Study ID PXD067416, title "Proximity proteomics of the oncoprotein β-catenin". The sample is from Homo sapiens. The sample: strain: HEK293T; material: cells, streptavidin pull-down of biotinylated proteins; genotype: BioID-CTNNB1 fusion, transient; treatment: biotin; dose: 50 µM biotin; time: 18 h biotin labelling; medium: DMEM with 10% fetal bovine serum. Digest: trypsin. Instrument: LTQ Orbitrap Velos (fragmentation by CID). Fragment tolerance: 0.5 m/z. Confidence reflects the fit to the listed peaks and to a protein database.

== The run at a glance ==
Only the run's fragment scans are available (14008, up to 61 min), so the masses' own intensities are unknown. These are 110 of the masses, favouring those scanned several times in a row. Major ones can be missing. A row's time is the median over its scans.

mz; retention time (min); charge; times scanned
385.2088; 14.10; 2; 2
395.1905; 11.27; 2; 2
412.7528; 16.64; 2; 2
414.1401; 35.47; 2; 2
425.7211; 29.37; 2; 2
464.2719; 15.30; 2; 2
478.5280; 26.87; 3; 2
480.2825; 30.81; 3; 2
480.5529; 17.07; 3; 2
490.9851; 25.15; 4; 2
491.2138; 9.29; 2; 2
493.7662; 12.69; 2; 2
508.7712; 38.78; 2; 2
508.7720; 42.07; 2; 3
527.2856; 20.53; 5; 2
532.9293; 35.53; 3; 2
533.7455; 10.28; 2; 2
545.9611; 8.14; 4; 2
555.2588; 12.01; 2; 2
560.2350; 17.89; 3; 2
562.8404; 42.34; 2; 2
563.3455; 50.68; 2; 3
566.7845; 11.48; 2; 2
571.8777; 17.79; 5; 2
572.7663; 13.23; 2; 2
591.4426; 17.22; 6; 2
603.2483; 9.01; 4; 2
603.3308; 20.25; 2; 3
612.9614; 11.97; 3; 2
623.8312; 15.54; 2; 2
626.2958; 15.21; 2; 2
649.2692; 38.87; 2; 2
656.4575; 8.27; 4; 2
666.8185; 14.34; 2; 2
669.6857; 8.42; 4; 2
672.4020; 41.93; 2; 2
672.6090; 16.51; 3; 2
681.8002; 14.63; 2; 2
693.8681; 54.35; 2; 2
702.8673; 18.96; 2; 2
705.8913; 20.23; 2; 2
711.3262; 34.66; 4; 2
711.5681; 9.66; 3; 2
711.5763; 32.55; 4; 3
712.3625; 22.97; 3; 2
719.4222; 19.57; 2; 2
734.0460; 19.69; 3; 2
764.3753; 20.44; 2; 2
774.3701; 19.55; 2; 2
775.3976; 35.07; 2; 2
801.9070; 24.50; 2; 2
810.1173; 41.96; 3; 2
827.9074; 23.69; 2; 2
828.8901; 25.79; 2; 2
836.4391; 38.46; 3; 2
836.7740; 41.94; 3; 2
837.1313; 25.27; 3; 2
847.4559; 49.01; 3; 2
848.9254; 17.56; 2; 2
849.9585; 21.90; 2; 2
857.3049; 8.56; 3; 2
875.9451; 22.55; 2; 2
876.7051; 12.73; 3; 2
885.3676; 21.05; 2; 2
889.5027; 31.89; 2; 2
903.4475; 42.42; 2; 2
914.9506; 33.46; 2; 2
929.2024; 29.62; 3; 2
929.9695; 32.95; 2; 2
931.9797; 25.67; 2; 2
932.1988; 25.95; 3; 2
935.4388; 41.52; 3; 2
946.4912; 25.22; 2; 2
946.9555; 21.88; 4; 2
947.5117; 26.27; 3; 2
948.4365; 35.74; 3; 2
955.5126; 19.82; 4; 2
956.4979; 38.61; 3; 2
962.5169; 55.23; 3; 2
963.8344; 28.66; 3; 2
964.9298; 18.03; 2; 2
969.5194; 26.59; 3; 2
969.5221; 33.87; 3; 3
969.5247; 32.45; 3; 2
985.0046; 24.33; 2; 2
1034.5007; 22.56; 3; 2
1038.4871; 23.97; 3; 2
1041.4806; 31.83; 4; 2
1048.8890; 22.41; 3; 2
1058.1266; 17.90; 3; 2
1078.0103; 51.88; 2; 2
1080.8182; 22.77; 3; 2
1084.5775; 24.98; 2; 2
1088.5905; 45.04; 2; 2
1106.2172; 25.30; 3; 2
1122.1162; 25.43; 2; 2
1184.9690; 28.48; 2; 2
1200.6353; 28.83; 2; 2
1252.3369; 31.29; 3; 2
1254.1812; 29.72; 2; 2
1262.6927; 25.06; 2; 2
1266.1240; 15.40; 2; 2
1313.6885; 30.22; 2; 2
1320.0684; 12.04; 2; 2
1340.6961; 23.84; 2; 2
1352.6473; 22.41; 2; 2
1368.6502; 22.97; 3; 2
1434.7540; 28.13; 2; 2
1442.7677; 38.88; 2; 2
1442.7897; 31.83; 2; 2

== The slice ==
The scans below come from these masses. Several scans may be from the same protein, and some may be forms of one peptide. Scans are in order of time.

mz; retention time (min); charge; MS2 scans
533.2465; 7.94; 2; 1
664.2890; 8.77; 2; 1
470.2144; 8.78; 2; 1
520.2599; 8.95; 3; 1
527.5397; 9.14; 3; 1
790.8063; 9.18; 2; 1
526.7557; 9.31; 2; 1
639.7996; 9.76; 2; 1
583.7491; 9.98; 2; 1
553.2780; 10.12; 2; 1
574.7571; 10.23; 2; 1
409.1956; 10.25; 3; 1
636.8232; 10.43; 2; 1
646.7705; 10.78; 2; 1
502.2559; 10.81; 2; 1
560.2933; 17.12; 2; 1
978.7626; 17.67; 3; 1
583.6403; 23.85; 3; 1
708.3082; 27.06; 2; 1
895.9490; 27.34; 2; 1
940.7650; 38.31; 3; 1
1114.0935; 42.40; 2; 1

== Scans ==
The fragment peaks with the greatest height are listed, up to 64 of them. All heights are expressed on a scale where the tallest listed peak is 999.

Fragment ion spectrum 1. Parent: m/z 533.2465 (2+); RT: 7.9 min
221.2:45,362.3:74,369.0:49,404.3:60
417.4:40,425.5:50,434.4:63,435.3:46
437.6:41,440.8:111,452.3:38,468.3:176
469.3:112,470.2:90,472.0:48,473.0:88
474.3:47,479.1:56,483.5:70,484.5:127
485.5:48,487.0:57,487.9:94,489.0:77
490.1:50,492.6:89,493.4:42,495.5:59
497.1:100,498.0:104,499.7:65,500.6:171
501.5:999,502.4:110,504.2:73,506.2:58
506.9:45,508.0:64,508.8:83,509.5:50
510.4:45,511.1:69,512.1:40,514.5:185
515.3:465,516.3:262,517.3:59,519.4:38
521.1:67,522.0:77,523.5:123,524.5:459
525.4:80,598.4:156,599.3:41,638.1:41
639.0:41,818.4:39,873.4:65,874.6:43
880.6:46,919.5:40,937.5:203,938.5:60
Peptide: KGPAEDM(ox)SSK
Conf.: probable
Ion assignments: 440.8: y8²⁺, 468.3: y4, 483.5: b5, 524.5: p-H2O²⁺, 598.4: b6, 599.3: b6 M+1, 880.6: y8, 937.5: y9, 938.5: y9 M+1

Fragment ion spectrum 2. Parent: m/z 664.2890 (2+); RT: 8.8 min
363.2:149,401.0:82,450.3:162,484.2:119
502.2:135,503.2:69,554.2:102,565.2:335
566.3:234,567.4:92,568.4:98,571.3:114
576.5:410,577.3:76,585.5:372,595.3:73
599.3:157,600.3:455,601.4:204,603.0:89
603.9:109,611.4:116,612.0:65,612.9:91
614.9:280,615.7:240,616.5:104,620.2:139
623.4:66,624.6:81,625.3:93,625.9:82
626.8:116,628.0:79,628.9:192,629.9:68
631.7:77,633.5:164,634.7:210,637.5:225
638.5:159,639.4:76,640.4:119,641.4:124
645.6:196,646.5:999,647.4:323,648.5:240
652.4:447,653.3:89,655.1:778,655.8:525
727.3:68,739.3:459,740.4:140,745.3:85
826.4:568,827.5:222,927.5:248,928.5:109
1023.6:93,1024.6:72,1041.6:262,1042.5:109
Peptide: ASQNTSSSN(deam)SSTR
Conf.: secure
Ion assignments: 363.2: y3, 450.3: y4, 484.2: b5-H2O, 502.2: b5, 565.2: y5, 571.3: b6-H2O, 585.5: y11²⁺, 628.9: y12²⁺, 652.4: y6, 653.3: y6 M+1, 655.1: p-H2O²⁺, 739.3: y7, 740.4: y7 M+1, 745.3: b8-H2O, 826.4: y8, 827.5: y8 M+1, 927.5: y9, 928.5: y9 M+1, 1041.6: y10, 1042.5: y10 M+1

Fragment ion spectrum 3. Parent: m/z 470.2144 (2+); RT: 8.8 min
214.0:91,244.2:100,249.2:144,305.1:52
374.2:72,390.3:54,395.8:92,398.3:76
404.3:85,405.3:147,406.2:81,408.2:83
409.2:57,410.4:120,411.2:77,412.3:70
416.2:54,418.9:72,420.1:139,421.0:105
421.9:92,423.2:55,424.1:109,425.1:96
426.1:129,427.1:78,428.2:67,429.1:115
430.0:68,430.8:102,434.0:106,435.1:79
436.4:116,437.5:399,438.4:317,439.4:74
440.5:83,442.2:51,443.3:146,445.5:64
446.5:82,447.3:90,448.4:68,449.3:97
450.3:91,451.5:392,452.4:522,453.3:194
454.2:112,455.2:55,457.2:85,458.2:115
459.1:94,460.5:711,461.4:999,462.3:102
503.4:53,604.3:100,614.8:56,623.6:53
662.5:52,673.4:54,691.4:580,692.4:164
Peptide: TM(ox)STEQAR
Conf.: secure
Ion assignments: 249.2: b2, 374.2: y3, 461.4: p-H2O²⁺, 503.4: y4, 604.3: y5, 673.4: y6-H2O, 691.4: y6, 692.4: y6 M+1

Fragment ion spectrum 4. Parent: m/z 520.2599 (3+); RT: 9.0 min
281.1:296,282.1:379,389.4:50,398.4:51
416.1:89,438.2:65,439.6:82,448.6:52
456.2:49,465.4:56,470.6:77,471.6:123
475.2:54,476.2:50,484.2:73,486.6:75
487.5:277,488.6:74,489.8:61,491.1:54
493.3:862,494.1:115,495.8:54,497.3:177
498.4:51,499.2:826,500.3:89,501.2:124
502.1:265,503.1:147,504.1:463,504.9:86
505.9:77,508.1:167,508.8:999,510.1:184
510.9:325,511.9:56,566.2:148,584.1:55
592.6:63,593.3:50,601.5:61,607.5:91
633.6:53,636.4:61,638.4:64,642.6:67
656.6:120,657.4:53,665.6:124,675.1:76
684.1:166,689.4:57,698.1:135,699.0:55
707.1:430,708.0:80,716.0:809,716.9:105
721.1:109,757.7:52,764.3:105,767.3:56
Peptide: KTQAHTQQNM(ox)VEK
Conf.: secure
Ion assignments: 497.3: y8²⁺, 566.2: b5 or y9²⁺, 636.4: y5, 665.6: y11²⁺, 698.1: b12-H2O²⁺, 707.1: b12²⁺, 716.0: y12²⁺, 764.3: y6

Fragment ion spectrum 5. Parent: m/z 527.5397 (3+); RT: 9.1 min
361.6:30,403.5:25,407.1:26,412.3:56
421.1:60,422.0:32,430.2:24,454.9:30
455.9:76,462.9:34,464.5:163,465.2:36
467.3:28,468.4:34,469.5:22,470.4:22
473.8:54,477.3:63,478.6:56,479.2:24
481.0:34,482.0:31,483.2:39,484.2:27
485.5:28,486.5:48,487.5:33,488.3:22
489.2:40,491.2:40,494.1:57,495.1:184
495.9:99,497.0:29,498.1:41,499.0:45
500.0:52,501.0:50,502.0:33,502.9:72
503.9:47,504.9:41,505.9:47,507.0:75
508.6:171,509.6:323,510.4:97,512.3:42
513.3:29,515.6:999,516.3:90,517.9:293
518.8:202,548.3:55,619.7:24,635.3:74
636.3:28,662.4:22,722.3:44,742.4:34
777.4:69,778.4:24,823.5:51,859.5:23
Peptide: DHSDSESTSSDNSGR
Conf.: probable
Ion assignments: 508.6: b10-H2O²⁺ or b10-NH3²⁺, 548.3: y5, 635.3: y6, 636.3: y6 M+1, 722.3: y7, 823.5: y8

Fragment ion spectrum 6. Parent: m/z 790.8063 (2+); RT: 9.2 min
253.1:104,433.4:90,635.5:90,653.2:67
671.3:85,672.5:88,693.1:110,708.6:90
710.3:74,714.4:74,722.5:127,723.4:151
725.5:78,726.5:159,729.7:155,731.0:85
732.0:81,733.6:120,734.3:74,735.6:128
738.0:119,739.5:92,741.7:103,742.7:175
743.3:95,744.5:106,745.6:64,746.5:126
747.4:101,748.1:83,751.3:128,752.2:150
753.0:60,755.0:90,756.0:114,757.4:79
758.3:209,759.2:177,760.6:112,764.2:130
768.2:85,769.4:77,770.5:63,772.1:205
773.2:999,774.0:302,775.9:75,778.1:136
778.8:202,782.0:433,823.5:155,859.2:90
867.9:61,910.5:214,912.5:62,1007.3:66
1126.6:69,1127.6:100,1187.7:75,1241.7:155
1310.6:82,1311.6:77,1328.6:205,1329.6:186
Same neutral mass as scan 5, in a different charge state and at about the same time. Recurring here: scan 5's y6, y7 and y8.
Peptide: DHSDSESTSSDNSGR
Conf.: secure
Ion assignments: 253.1: b2, 433.4: y4, 635.5: y6, 653.2: b6-H2O, 671.3: b6, 722.5: y7, 733.6: y14²⁺, 758.3: b7, 782.0: p-H2O²⁺, 823.5: y8, 910.5: y9, 1126.6: y11, 1241.7: y12, 1310.6: y13-H2O, 1328.6: y13, 1329.6: y13 M+1

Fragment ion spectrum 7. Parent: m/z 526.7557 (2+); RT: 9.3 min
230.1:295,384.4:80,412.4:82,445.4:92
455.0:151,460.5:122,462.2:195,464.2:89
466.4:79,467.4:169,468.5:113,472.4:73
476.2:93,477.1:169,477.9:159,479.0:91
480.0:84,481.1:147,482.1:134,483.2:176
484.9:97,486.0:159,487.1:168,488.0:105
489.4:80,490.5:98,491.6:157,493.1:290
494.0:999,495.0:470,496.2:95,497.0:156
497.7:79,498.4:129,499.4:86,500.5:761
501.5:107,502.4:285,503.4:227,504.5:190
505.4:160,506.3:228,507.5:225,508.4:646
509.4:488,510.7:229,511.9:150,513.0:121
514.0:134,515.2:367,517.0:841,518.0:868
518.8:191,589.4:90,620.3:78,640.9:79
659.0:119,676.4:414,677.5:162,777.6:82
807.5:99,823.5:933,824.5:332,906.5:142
Peptide: TQM(ox)SSQQVK
Conf.: secure
Ion assignments: 230.1: b2, 412.4: y7²⁺, 464.2: b4, 502.4: y4, 518.0: p-H2O²⁺, 589.4: y5, 676.4: y6, 677.5: y6 M+1, 807.5: b7, 823.5: y7, 824.5: y7 M+1, 906.5: b8

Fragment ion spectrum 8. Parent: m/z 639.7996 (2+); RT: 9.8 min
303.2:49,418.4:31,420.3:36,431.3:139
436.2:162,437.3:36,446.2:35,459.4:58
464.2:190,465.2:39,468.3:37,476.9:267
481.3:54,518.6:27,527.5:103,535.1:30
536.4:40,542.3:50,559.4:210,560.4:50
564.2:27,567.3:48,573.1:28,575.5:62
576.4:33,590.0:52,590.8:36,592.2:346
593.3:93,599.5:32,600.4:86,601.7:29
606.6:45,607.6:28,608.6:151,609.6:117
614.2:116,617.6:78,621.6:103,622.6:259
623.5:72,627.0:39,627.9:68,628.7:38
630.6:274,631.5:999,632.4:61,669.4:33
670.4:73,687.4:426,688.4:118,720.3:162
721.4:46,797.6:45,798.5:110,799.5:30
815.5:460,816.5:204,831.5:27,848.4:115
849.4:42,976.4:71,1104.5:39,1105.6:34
Peptide: (pyro)-QNTHQQQQQR
Conf.: secure
Ion assignments: 303.2: y2, 431.3: y3, 436.2: a4, 446.2: b4-H2O, 464.2: b4, 465.2: b4 M+1, 476.9: y7²⁺, 527.5: y8²⁺, 542.3: y4-NH3, 559.4: y4, 560.4: y4 M+1, 592.2: b5, 593.3: b5 M+1, 669.4: y5-H2O, 670.4: y5-NH3, 687.4: y5, 688.4: y5 M+1, 720.3: b6, 721.4: b6 M+1, 798.5: y6-NH3, 799.5: y6-NH3 M+1, 815.5: y6, 816.5: y6 M+1, 848.4: b7, 849.4: b7 M+1, 976.4: b8, 1104.5: b9, 1105.6: b9 M+1

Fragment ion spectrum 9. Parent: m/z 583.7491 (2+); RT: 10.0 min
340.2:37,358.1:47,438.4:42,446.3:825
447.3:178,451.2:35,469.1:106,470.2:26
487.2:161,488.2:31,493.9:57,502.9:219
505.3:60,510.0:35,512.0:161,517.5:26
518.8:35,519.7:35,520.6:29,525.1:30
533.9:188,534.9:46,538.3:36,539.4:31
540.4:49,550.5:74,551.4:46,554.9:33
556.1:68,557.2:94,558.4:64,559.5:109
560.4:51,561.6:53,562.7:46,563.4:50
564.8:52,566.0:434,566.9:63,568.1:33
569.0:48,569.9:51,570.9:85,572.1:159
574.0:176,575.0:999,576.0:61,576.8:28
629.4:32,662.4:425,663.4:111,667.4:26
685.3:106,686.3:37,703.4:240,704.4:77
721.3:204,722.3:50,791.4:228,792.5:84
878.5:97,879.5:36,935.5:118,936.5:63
Peptide: SGSGSESEPSSR
Conf.: secure
Ion assignments: 358.1: b5-H2O, 446.3: y4, 447.3: y4 M+1, 487.2: b6-H2O, 488.2: b6-H2O M+1, 502.9: y10-H2O²⁺, 505.3: b6, 512.0: y10²⁺, 575.0: p-H2O²⁺, 662.4: y6, 663.4: y6 M+1, 703.4: b8-H2O, 704.4: b8-H2O M+1, 721.3: b8, 722.3: b8 M+1, 791.4: y7, 792.5: y7 M+1, 878.5: y8, 879.5: y8 M+1, 935.5: y9, 936.5: y9 M+1

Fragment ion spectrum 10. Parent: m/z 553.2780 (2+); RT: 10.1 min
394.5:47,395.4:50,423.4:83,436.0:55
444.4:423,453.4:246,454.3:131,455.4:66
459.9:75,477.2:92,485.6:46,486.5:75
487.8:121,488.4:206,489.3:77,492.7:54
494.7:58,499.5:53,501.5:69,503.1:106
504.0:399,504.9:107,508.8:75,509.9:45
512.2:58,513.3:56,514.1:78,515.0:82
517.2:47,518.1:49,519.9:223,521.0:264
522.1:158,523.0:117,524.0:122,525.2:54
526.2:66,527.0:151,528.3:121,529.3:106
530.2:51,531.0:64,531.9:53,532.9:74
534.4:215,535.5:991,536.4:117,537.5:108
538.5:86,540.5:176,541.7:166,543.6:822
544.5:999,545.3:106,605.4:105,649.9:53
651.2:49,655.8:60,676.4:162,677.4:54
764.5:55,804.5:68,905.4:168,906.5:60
Peptide: VTTQAQSGDAK
Conf.: secure
Ion assignments: 444.4: y9-H2O²⁺, 453.4: y9²⁺, 477.2: y5, 501.5: b5, 504.0: y10²⁺, 544.5: p-H2O²⁺, 605.4: y6, 676.4: y7, 677.4: y7 M+1, 804.5: y8, 905.4: y9, 906.5: y9 M+1

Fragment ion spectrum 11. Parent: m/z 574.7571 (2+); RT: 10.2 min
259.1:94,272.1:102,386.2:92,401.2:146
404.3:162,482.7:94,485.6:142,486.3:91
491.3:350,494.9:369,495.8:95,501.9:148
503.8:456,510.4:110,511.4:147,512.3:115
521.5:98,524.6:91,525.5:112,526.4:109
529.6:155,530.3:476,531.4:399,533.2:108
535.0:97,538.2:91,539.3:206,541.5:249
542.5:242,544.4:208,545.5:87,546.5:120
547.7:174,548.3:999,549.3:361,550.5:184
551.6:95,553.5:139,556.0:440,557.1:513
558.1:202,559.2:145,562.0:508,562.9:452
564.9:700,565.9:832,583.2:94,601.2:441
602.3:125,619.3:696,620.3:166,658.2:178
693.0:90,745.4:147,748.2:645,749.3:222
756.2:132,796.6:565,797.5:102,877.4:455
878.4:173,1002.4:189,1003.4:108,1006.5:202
Peptide: AAEEEAGSEQK
Conf.: secure
Ion assignments: 272.1: b3, 401.2: b4, 404.3: y3, 491.3: y4, 503.8: y9²⁺, 530.3: b5, 539.3: y10²⁺, 548.3: y5, 549.3: y5 M+1, 565.9: p-H2O²⁺, 583.2: b6-H2O, 601.2: b6, 619.3: y6, 620.3: y6 M+1, 658.2: b7, 745.4: b8, 748.2: y7, 749.3: y7 M+1, 877.4: y8, 878.4: y8 M+1, 1002.4: b10, 1003.4: b10 M+1, 1006.5: y9

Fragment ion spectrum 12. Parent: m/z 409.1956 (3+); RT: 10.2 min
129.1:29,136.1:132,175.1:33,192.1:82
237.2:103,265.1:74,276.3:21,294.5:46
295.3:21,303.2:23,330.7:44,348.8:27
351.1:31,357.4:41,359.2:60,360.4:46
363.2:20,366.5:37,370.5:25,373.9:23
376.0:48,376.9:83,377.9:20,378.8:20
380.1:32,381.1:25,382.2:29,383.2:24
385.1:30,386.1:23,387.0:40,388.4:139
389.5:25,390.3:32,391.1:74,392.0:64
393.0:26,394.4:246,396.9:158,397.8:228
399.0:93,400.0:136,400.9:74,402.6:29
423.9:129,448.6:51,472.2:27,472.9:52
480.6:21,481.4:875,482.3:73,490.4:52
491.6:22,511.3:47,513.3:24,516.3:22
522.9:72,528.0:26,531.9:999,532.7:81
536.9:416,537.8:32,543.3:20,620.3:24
Peptide: YTDNSEKPSGK
Conf.: secure
Ion assignments: 136.1: imm. Y, 237.2: a2, 265.1: b2, 380.1: b3, 388.4: y4, 389.5: y4 M+1, 423.9: y8²⁺, 481.4: y9²⁺, 516.3: y5, 531.9: y10²⁺

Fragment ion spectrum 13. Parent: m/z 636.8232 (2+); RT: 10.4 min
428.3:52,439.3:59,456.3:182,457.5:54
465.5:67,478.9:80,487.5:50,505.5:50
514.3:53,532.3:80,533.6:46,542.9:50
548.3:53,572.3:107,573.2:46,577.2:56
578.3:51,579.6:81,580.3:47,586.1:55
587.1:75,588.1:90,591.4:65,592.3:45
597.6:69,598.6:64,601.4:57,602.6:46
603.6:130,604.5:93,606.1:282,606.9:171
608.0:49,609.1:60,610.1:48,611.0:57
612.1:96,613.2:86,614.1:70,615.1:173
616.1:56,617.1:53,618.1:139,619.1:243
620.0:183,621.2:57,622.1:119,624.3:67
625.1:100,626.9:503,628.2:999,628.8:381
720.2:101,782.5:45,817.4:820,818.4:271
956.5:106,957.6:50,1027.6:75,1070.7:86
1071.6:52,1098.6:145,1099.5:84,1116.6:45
Peptide: NANRPSTSQAAR
Conf.: secure
Ion assignments: 439.3: b4-NH3, 456.3: b4, 457.5: b4 M+1, 532.3: y5, 628.2: p-H2O²⁺, 628.8: p-NH3²⁺, 817.4: y8, 818.4: y8 M+1, 956.5: b9, 957.6: b9 M+1, 1027.6: b10, 1098.6: b11, 1099.5: b11 M+1

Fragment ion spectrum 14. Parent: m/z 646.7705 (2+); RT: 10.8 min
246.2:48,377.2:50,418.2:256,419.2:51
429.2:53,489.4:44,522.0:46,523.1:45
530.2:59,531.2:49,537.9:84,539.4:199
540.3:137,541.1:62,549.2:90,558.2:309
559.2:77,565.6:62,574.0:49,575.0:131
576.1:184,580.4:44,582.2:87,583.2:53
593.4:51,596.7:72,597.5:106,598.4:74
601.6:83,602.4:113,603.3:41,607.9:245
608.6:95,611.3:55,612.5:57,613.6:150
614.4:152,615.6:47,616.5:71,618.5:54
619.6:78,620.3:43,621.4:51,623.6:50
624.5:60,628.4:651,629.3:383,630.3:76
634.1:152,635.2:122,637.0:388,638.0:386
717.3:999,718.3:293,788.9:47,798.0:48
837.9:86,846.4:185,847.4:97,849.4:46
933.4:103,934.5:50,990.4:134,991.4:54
Peptide: GSASGSEPAGDSDR
Conf.: secure
Ion assignments: 377.2: y3, 429.2: b6-H2O, 539.4: y11²⁺, 549.2: y5, 558.2: b7-H2O, 559.2: b7-H2O M+1, 575.0: y12²⁺, 576.1: b7, 620.3: y6, 717.3: y7, 718.3: y7 M+1, 846.4: y8, 847.4: y8 M+1, 933.4: y9, 934.5: y9 M+1, 990.4: y10, 991.4: y10 M+1

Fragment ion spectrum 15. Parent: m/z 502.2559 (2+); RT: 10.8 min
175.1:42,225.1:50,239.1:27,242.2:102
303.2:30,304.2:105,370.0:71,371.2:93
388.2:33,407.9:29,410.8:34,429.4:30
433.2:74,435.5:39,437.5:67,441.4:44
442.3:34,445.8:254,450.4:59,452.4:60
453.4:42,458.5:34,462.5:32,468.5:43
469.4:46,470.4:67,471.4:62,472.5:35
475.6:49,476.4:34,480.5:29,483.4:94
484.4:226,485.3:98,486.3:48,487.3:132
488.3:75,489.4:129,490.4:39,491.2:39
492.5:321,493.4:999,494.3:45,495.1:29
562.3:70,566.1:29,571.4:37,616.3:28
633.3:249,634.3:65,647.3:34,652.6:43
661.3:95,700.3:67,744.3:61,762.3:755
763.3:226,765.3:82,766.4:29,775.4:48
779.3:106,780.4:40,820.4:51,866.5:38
Peptide: LKEAEEER
Conf.: secure
Ion assignments: 175.1: y1, 225.1: b2-NH3, 242.2: b2, 304.2: y2, 371.2: b3, 433.2: y3, 445.8: y7²⁺, 493.4: p-H2O²⁺, 562.3: y4, 571.4: b5, 616.3: y5-NH3, 633.3: y5, 634.3: y5 M+1, 700.3: b6, 744.3: y6-H2O, 762.3: y6, 763.3: y6 M+1

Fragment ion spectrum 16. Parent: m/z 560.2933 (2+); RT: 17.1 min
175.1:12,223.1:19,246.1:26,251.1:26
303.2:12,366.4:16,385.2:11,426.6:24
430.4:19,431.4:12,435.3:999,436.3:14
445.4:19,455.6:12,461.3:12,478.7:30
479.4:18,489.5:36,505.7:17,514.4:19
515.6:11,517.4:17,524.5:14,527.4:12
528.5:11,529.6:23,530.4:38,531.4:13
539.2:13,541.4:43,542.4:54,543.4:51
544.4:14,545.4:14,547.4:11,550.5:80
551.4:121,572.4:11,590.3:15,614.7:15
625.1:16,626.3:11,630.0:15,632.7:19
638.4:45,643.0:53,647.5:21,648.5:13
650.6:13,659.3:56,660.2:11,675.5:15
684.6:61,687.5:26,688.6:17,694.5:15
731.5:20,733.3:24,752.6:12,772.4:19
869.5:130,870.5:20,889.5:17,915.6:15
Peptide: SSQKESAVQR
Conf.: uncertain
Other candidates: TQLTKAEGDR via the M+1 peak, outside chance
Another sequence also explains some of the peaks.
Ion assignments (top candidate): 551.4: p-H2O²⁺, 647.5: b6

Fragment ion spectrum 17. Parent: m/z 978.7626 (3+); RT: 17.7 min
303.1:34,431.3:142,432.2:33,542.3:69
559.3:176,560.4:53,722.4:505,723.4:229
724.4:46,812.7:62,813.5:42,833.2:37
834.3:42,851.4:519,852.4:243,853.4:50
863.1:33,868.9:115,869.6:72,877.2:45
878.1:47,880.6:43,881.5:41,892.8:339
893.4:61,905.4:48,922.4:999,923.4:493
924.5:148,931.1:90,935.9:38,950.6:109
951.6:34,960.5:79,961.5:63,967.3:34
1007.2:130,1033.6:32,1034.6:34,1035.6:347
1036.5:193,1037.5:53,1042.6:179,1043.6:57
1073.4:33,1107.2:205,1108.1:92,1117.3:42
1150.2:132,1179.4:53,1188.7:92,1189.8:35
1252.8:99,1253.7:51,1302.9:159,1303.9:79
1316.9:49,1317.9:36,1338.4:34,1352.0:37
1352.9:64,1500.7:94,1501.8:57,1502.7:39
Peptide: YDKCCPDYESFCAEVHNPTSPPSSKK via the M+2 peak
Conf.: uncertain
Ion assignments: 431.3: y4-H2O, 559.3: b9²⁺, 877.2: b15²⁺, 1042.6: y10, 1043.6: y10 M+1, 1117.3: b9

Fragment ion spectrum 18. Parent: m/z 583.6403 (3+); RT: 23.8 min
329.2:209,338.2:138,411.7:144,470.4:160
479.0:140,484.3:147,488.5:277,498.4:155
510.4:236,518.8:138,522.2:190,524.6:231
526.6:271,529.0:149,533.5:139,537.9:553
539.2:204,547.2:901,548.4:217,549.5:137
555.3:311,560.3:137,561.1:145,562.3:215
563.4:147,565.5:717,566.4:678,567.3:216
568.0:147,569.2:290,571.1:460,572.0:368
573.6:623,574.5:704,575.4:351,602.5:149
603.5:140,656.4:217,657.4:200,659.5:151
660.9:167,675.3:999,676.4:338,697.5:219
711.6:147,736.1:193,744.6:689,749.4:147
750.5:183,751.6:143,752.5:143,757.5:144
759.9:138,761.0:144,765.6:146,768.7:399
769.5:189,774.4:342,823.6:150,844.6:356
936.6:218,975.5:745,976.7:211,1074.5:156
Peptide: IVGDLAQFMVQN(deam)GLSR
Conf.: probable
Ion assignments: 488.5: b9²⁺, 498.4: b5, 537.9: b10²⁺, 547.2: y5, 548.4: y5 M+1, 569.2: b6, 659.5: b12²⁺, 675.3: y6, 676.4: y6 M+1, 697.5: b7, 744.6: b14²⁺, 768.7: y14²⁺, 774.4: y7, 844.6: b8, 975.5: b9, 976.7: b9 M+1, 1074.5: b10

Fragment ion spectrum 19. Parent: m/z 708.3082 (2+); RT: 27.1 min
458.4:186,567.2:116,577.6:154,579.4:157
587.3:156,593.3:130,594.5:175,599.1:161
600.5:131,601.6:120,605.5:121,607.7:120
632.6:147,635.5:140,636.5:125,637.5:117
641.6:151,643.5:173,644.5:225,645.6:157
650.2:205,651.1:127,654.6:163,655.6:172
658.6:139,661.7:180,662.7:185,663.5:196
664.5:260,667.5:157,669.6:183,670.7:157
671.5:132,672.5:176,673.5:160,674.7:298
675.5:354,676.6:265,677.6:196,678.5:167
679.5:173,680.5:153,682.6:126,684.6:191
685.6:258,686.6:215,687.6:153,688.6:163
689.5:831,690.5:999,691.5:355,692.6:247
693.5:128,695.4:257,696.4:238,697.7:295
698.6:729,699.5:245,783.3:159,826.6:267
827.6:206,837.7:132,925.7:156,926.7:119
Peptide: no peptide assigned

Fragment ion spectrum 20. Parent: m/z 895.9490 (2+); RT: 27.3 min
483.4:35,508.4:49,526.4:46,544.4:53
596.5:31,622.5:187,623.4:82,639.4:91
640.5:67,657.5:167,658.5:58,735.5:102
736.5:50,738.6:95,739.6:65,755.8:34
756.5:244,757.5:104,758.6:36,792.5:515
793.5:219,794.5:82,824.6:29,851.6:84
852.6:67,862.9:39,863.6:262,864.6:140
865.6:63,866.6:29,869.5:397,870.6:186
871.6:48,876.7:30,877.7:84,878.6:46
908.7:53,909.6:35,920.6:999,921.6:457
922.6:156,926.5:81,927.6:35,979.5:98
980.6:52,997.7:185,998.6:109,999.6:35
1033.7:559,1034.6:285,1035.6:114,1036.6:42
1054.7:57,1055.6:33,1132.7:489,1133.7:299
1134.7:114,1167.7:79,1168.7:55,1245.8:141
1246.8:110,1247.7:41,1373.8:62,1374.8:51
Peptide: not identified

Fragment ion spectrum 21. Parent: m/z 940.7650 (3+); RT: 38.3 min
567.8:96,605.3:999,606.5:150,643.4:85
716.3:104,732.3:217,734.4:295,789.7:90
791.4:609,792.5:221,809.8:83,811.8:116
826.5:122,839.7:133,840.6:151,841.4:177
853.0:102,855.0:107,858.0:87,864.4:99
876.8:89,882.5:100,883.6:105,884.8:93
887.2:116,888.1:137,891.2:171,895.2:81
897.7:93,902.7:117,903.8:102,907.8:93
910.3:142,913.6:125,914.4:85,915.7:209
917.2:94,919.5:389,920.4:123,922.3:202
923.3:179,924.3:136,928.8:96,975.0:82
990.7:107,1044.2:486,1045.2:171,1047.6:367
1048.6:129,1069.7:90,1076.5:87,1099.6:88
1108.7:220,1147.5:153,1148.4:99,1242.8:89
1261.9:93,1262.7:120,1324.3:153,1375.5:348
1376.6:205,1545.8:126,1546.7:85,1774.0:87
Peptide: ATSSHFSASEESMDFLDKSTASPASTK via the M+1 peak
Conf.: uncertain
Ion assignments: 567.8: b11²⁺, 734.4: b14²⁺ or y14²⁺, 864.4: b16²⁺, 907.8: y17²⁺, 922.3: b17²⁺, 1324.3: y25²⁺

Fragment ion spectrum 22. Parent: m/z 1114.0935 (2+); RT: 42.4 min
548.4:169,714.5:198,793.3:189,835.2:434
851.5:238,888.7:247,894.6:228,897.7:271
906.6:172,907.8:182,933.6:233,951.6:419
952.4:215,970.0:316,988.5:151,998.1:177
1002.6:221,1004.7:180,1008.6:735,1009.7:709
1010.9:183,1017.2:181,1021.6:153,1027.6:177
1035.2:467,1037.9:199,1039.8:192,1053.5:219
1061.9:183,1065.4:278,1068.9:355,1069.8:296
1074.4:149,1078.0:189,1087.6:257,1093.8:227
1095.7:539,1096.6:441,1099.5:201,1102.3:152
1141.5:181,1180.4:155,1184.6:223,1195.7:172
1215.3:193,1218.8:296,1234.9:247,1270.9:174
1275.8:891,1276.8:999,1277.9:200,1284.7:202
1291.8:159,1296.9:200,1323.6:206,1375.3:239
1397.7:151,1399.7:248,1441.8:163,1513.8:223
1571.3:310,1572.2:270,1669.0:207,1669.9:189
Peptide: no peptide assigned

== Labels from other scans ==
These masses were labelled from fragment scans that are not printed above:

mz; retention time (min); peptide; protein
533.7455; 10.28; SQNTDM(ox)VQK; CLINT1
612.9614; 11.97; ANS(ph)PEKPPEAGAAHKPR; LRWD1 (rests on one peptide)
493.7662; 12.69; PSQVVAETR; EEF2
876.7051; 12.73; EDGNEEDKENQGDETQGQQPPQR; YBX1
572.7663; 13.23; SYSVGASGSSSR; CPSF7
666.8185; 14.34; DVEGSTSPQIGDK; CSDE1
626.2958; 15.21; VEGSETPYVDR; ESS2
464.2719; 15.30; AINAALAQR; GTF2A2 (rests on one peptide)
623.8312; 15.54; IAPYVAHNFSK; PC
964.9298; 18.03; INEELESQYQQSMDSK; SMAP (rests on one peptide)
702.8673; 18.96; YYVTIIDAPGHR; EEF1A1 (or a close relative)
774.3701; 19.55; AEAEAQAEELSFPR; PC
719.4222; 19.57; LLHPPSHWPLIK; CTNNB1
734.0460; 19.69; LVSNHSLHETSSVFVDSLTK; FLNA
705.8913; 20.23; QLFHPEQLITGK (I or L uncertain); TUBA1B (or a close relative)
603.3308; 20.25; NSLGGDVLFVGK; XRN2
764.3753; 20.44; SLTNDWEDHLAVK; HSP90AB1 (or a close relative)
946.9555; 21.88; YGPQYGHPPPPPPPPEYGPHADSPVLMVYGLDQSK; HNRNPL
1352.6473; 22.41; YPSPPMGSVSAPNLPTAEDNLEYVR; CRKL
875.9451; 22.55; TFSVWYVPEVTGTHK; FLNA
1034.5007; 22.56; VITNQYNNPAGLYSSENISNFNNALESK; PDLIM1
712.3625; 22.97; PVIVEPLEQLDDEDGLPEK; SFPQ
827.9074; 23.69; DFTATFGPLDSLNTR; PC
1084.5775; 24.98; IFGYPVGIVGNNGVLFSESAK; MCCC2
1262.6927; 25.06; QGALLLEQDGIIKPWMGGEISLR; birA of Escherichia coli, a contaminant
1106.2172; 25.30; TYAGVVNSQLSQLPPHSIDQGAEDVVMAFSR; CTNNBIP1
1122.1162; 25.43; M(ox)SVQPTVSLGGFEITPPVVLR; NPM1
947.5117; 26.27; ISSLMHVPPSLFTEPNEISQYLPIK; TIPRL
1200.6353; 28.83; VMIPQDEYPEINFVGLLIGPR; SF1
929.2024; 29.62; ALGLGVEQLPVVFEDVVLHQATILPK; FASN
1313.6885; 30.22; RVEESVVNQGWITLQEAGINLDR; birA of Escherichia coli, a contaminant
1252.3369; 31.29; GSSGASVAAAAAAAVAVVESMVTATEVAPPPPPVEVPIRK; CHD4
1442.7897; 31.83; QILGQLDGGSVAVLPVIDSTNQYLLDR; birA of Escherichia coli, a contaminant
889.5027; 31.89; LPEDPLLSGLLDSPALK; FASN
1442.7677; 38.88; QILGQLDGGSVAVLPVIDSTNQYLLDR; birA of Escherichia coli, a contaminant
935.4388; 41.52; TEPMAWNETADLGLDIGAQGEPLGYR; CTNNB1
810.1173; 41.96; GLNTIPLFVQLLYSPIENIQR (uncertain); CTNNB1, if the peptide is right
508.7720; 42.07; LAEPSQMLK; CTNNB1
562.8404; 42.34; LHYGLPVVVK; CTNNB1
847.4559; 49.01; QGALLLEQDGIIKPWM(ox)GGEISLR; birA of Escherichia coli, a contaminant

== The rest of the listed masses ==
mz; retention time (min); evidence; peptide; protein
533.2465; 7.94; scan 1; KGPAEDM(ox)SSK; CKAP5
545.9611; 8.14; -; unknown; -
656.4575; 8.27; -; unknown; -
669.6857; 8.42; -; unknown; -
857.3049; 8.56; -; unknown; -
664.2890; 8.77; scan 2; ASQNTSSSN(deam)SSTR; ZFR
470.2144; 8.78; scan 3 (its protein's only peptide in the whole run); TM(ox)STEQAR; TAF1 (rests on one peptide)
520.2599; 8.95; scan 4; KTQAHTQQNM(ox)VEK; N4BP1
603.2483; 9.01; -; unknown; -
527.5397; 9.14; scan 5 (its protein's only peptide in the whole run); DHSDSESTSSDNSGR; KDM6A (rests on one peptide)
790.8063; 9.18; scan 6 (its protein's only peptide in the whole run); DHSDSESTSSDNSGR; KDM6A (rests on one peptide)
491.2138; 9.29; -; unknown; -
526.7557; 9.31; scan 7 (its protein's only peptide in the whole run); TQM(ox)SSQQVK; ZHX3 (rests on one peptide)
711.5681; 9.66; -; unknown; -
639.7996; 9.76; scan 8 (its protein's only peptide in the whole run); (pyro)-QNTHQQQQQR; JMJD1C (rests on one peptide)
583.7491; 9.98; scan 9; SGSGSESEPSSR; DVL2
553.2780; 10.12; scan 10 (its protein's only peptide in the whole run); VTTQAQSGDAK; LIN54 (rests on one peptide)
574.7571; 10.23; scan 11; AAEEEAGSEQK; SPEN
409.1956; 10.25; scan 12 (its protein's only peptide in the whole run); YTDNSEKPSGK; BCOR (rests on one peptide)
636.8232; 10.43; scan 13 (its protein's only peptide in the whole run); NANRPSTSQAAR; RADX (rests on one peptide)
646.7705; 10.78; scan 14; GSASGSEPAGDSDR; HLCS
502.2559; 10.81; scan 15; LKEAEEER; SPDL1
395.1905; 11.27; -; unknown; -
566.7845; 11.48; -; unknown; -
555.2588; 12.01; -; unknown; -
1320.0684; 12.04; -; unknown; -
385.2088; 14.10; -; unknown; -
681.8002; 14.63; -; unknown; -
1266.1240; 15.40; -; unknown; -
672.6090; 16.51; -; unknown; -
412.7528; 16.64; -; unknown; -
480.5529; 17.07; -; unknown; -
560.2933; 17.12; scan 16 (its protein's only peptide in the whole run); SSQKESAVQR (uncertain); TNKS1BP1, if the peptide is right (rests on one peptide)
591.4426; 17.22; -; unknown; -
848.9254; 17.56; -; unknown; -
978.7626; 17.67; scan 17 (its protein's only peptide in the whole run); YDKCCPDYESFCAEVHNPTSPPSSKK via the M+2 peak (only a guess); PRG4, if the peptide is right (rests on one peptide)
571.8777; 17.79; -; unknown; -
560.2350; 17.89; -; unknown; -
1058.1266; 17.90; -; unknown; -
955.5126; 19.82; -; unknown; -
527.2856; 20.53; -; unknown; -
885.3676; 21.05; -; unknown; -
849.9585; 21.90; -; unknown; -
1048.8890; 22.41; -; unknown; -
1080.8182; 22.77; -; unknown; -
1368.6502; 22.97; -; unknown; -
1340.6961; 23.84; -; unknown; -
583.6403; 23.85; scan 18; IVGDLAQFMVQN(deam)GLSR; PC
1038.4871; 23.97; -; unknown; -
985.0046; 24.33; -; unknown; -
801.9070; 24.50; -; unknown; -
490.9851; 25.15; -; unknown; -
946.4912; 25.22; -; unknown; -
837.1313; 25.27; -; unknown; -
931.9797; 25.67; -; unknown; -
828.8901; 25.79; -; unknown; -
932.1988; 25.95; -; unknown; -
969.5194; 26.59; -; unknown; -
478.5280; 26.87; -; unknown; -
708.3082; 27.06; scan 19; unknown; -
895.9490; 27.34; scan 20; unknown; -
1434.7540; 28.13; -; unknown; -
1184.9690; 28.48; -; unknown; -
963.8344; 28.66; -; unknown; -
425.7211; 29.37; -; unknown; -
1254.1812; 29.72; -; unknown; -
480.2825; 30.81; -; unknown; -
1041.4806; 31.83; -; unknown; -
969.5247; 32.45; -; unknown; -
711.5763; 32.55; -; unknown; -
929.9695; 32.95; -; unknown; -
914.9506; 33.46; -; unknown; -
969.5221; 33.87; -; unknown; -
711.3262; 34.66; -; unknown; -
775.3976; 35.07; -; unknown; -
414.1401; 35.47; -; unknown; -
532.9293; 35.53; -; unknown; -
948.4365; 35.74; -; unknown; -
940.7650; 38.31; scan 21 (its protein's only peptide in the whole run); ATSSHFSASEESMDFLDKSTASPASTK via the M+1 peak (only a guess); ZMYND8, if the peptide is right (rests on one peptide)
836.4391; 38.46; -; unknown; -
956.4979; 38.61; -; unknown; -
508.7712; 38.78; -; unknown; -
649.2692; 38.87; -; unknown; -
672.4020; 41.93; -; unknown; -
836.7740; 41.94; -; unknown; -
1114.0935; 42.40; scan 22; unknown; -
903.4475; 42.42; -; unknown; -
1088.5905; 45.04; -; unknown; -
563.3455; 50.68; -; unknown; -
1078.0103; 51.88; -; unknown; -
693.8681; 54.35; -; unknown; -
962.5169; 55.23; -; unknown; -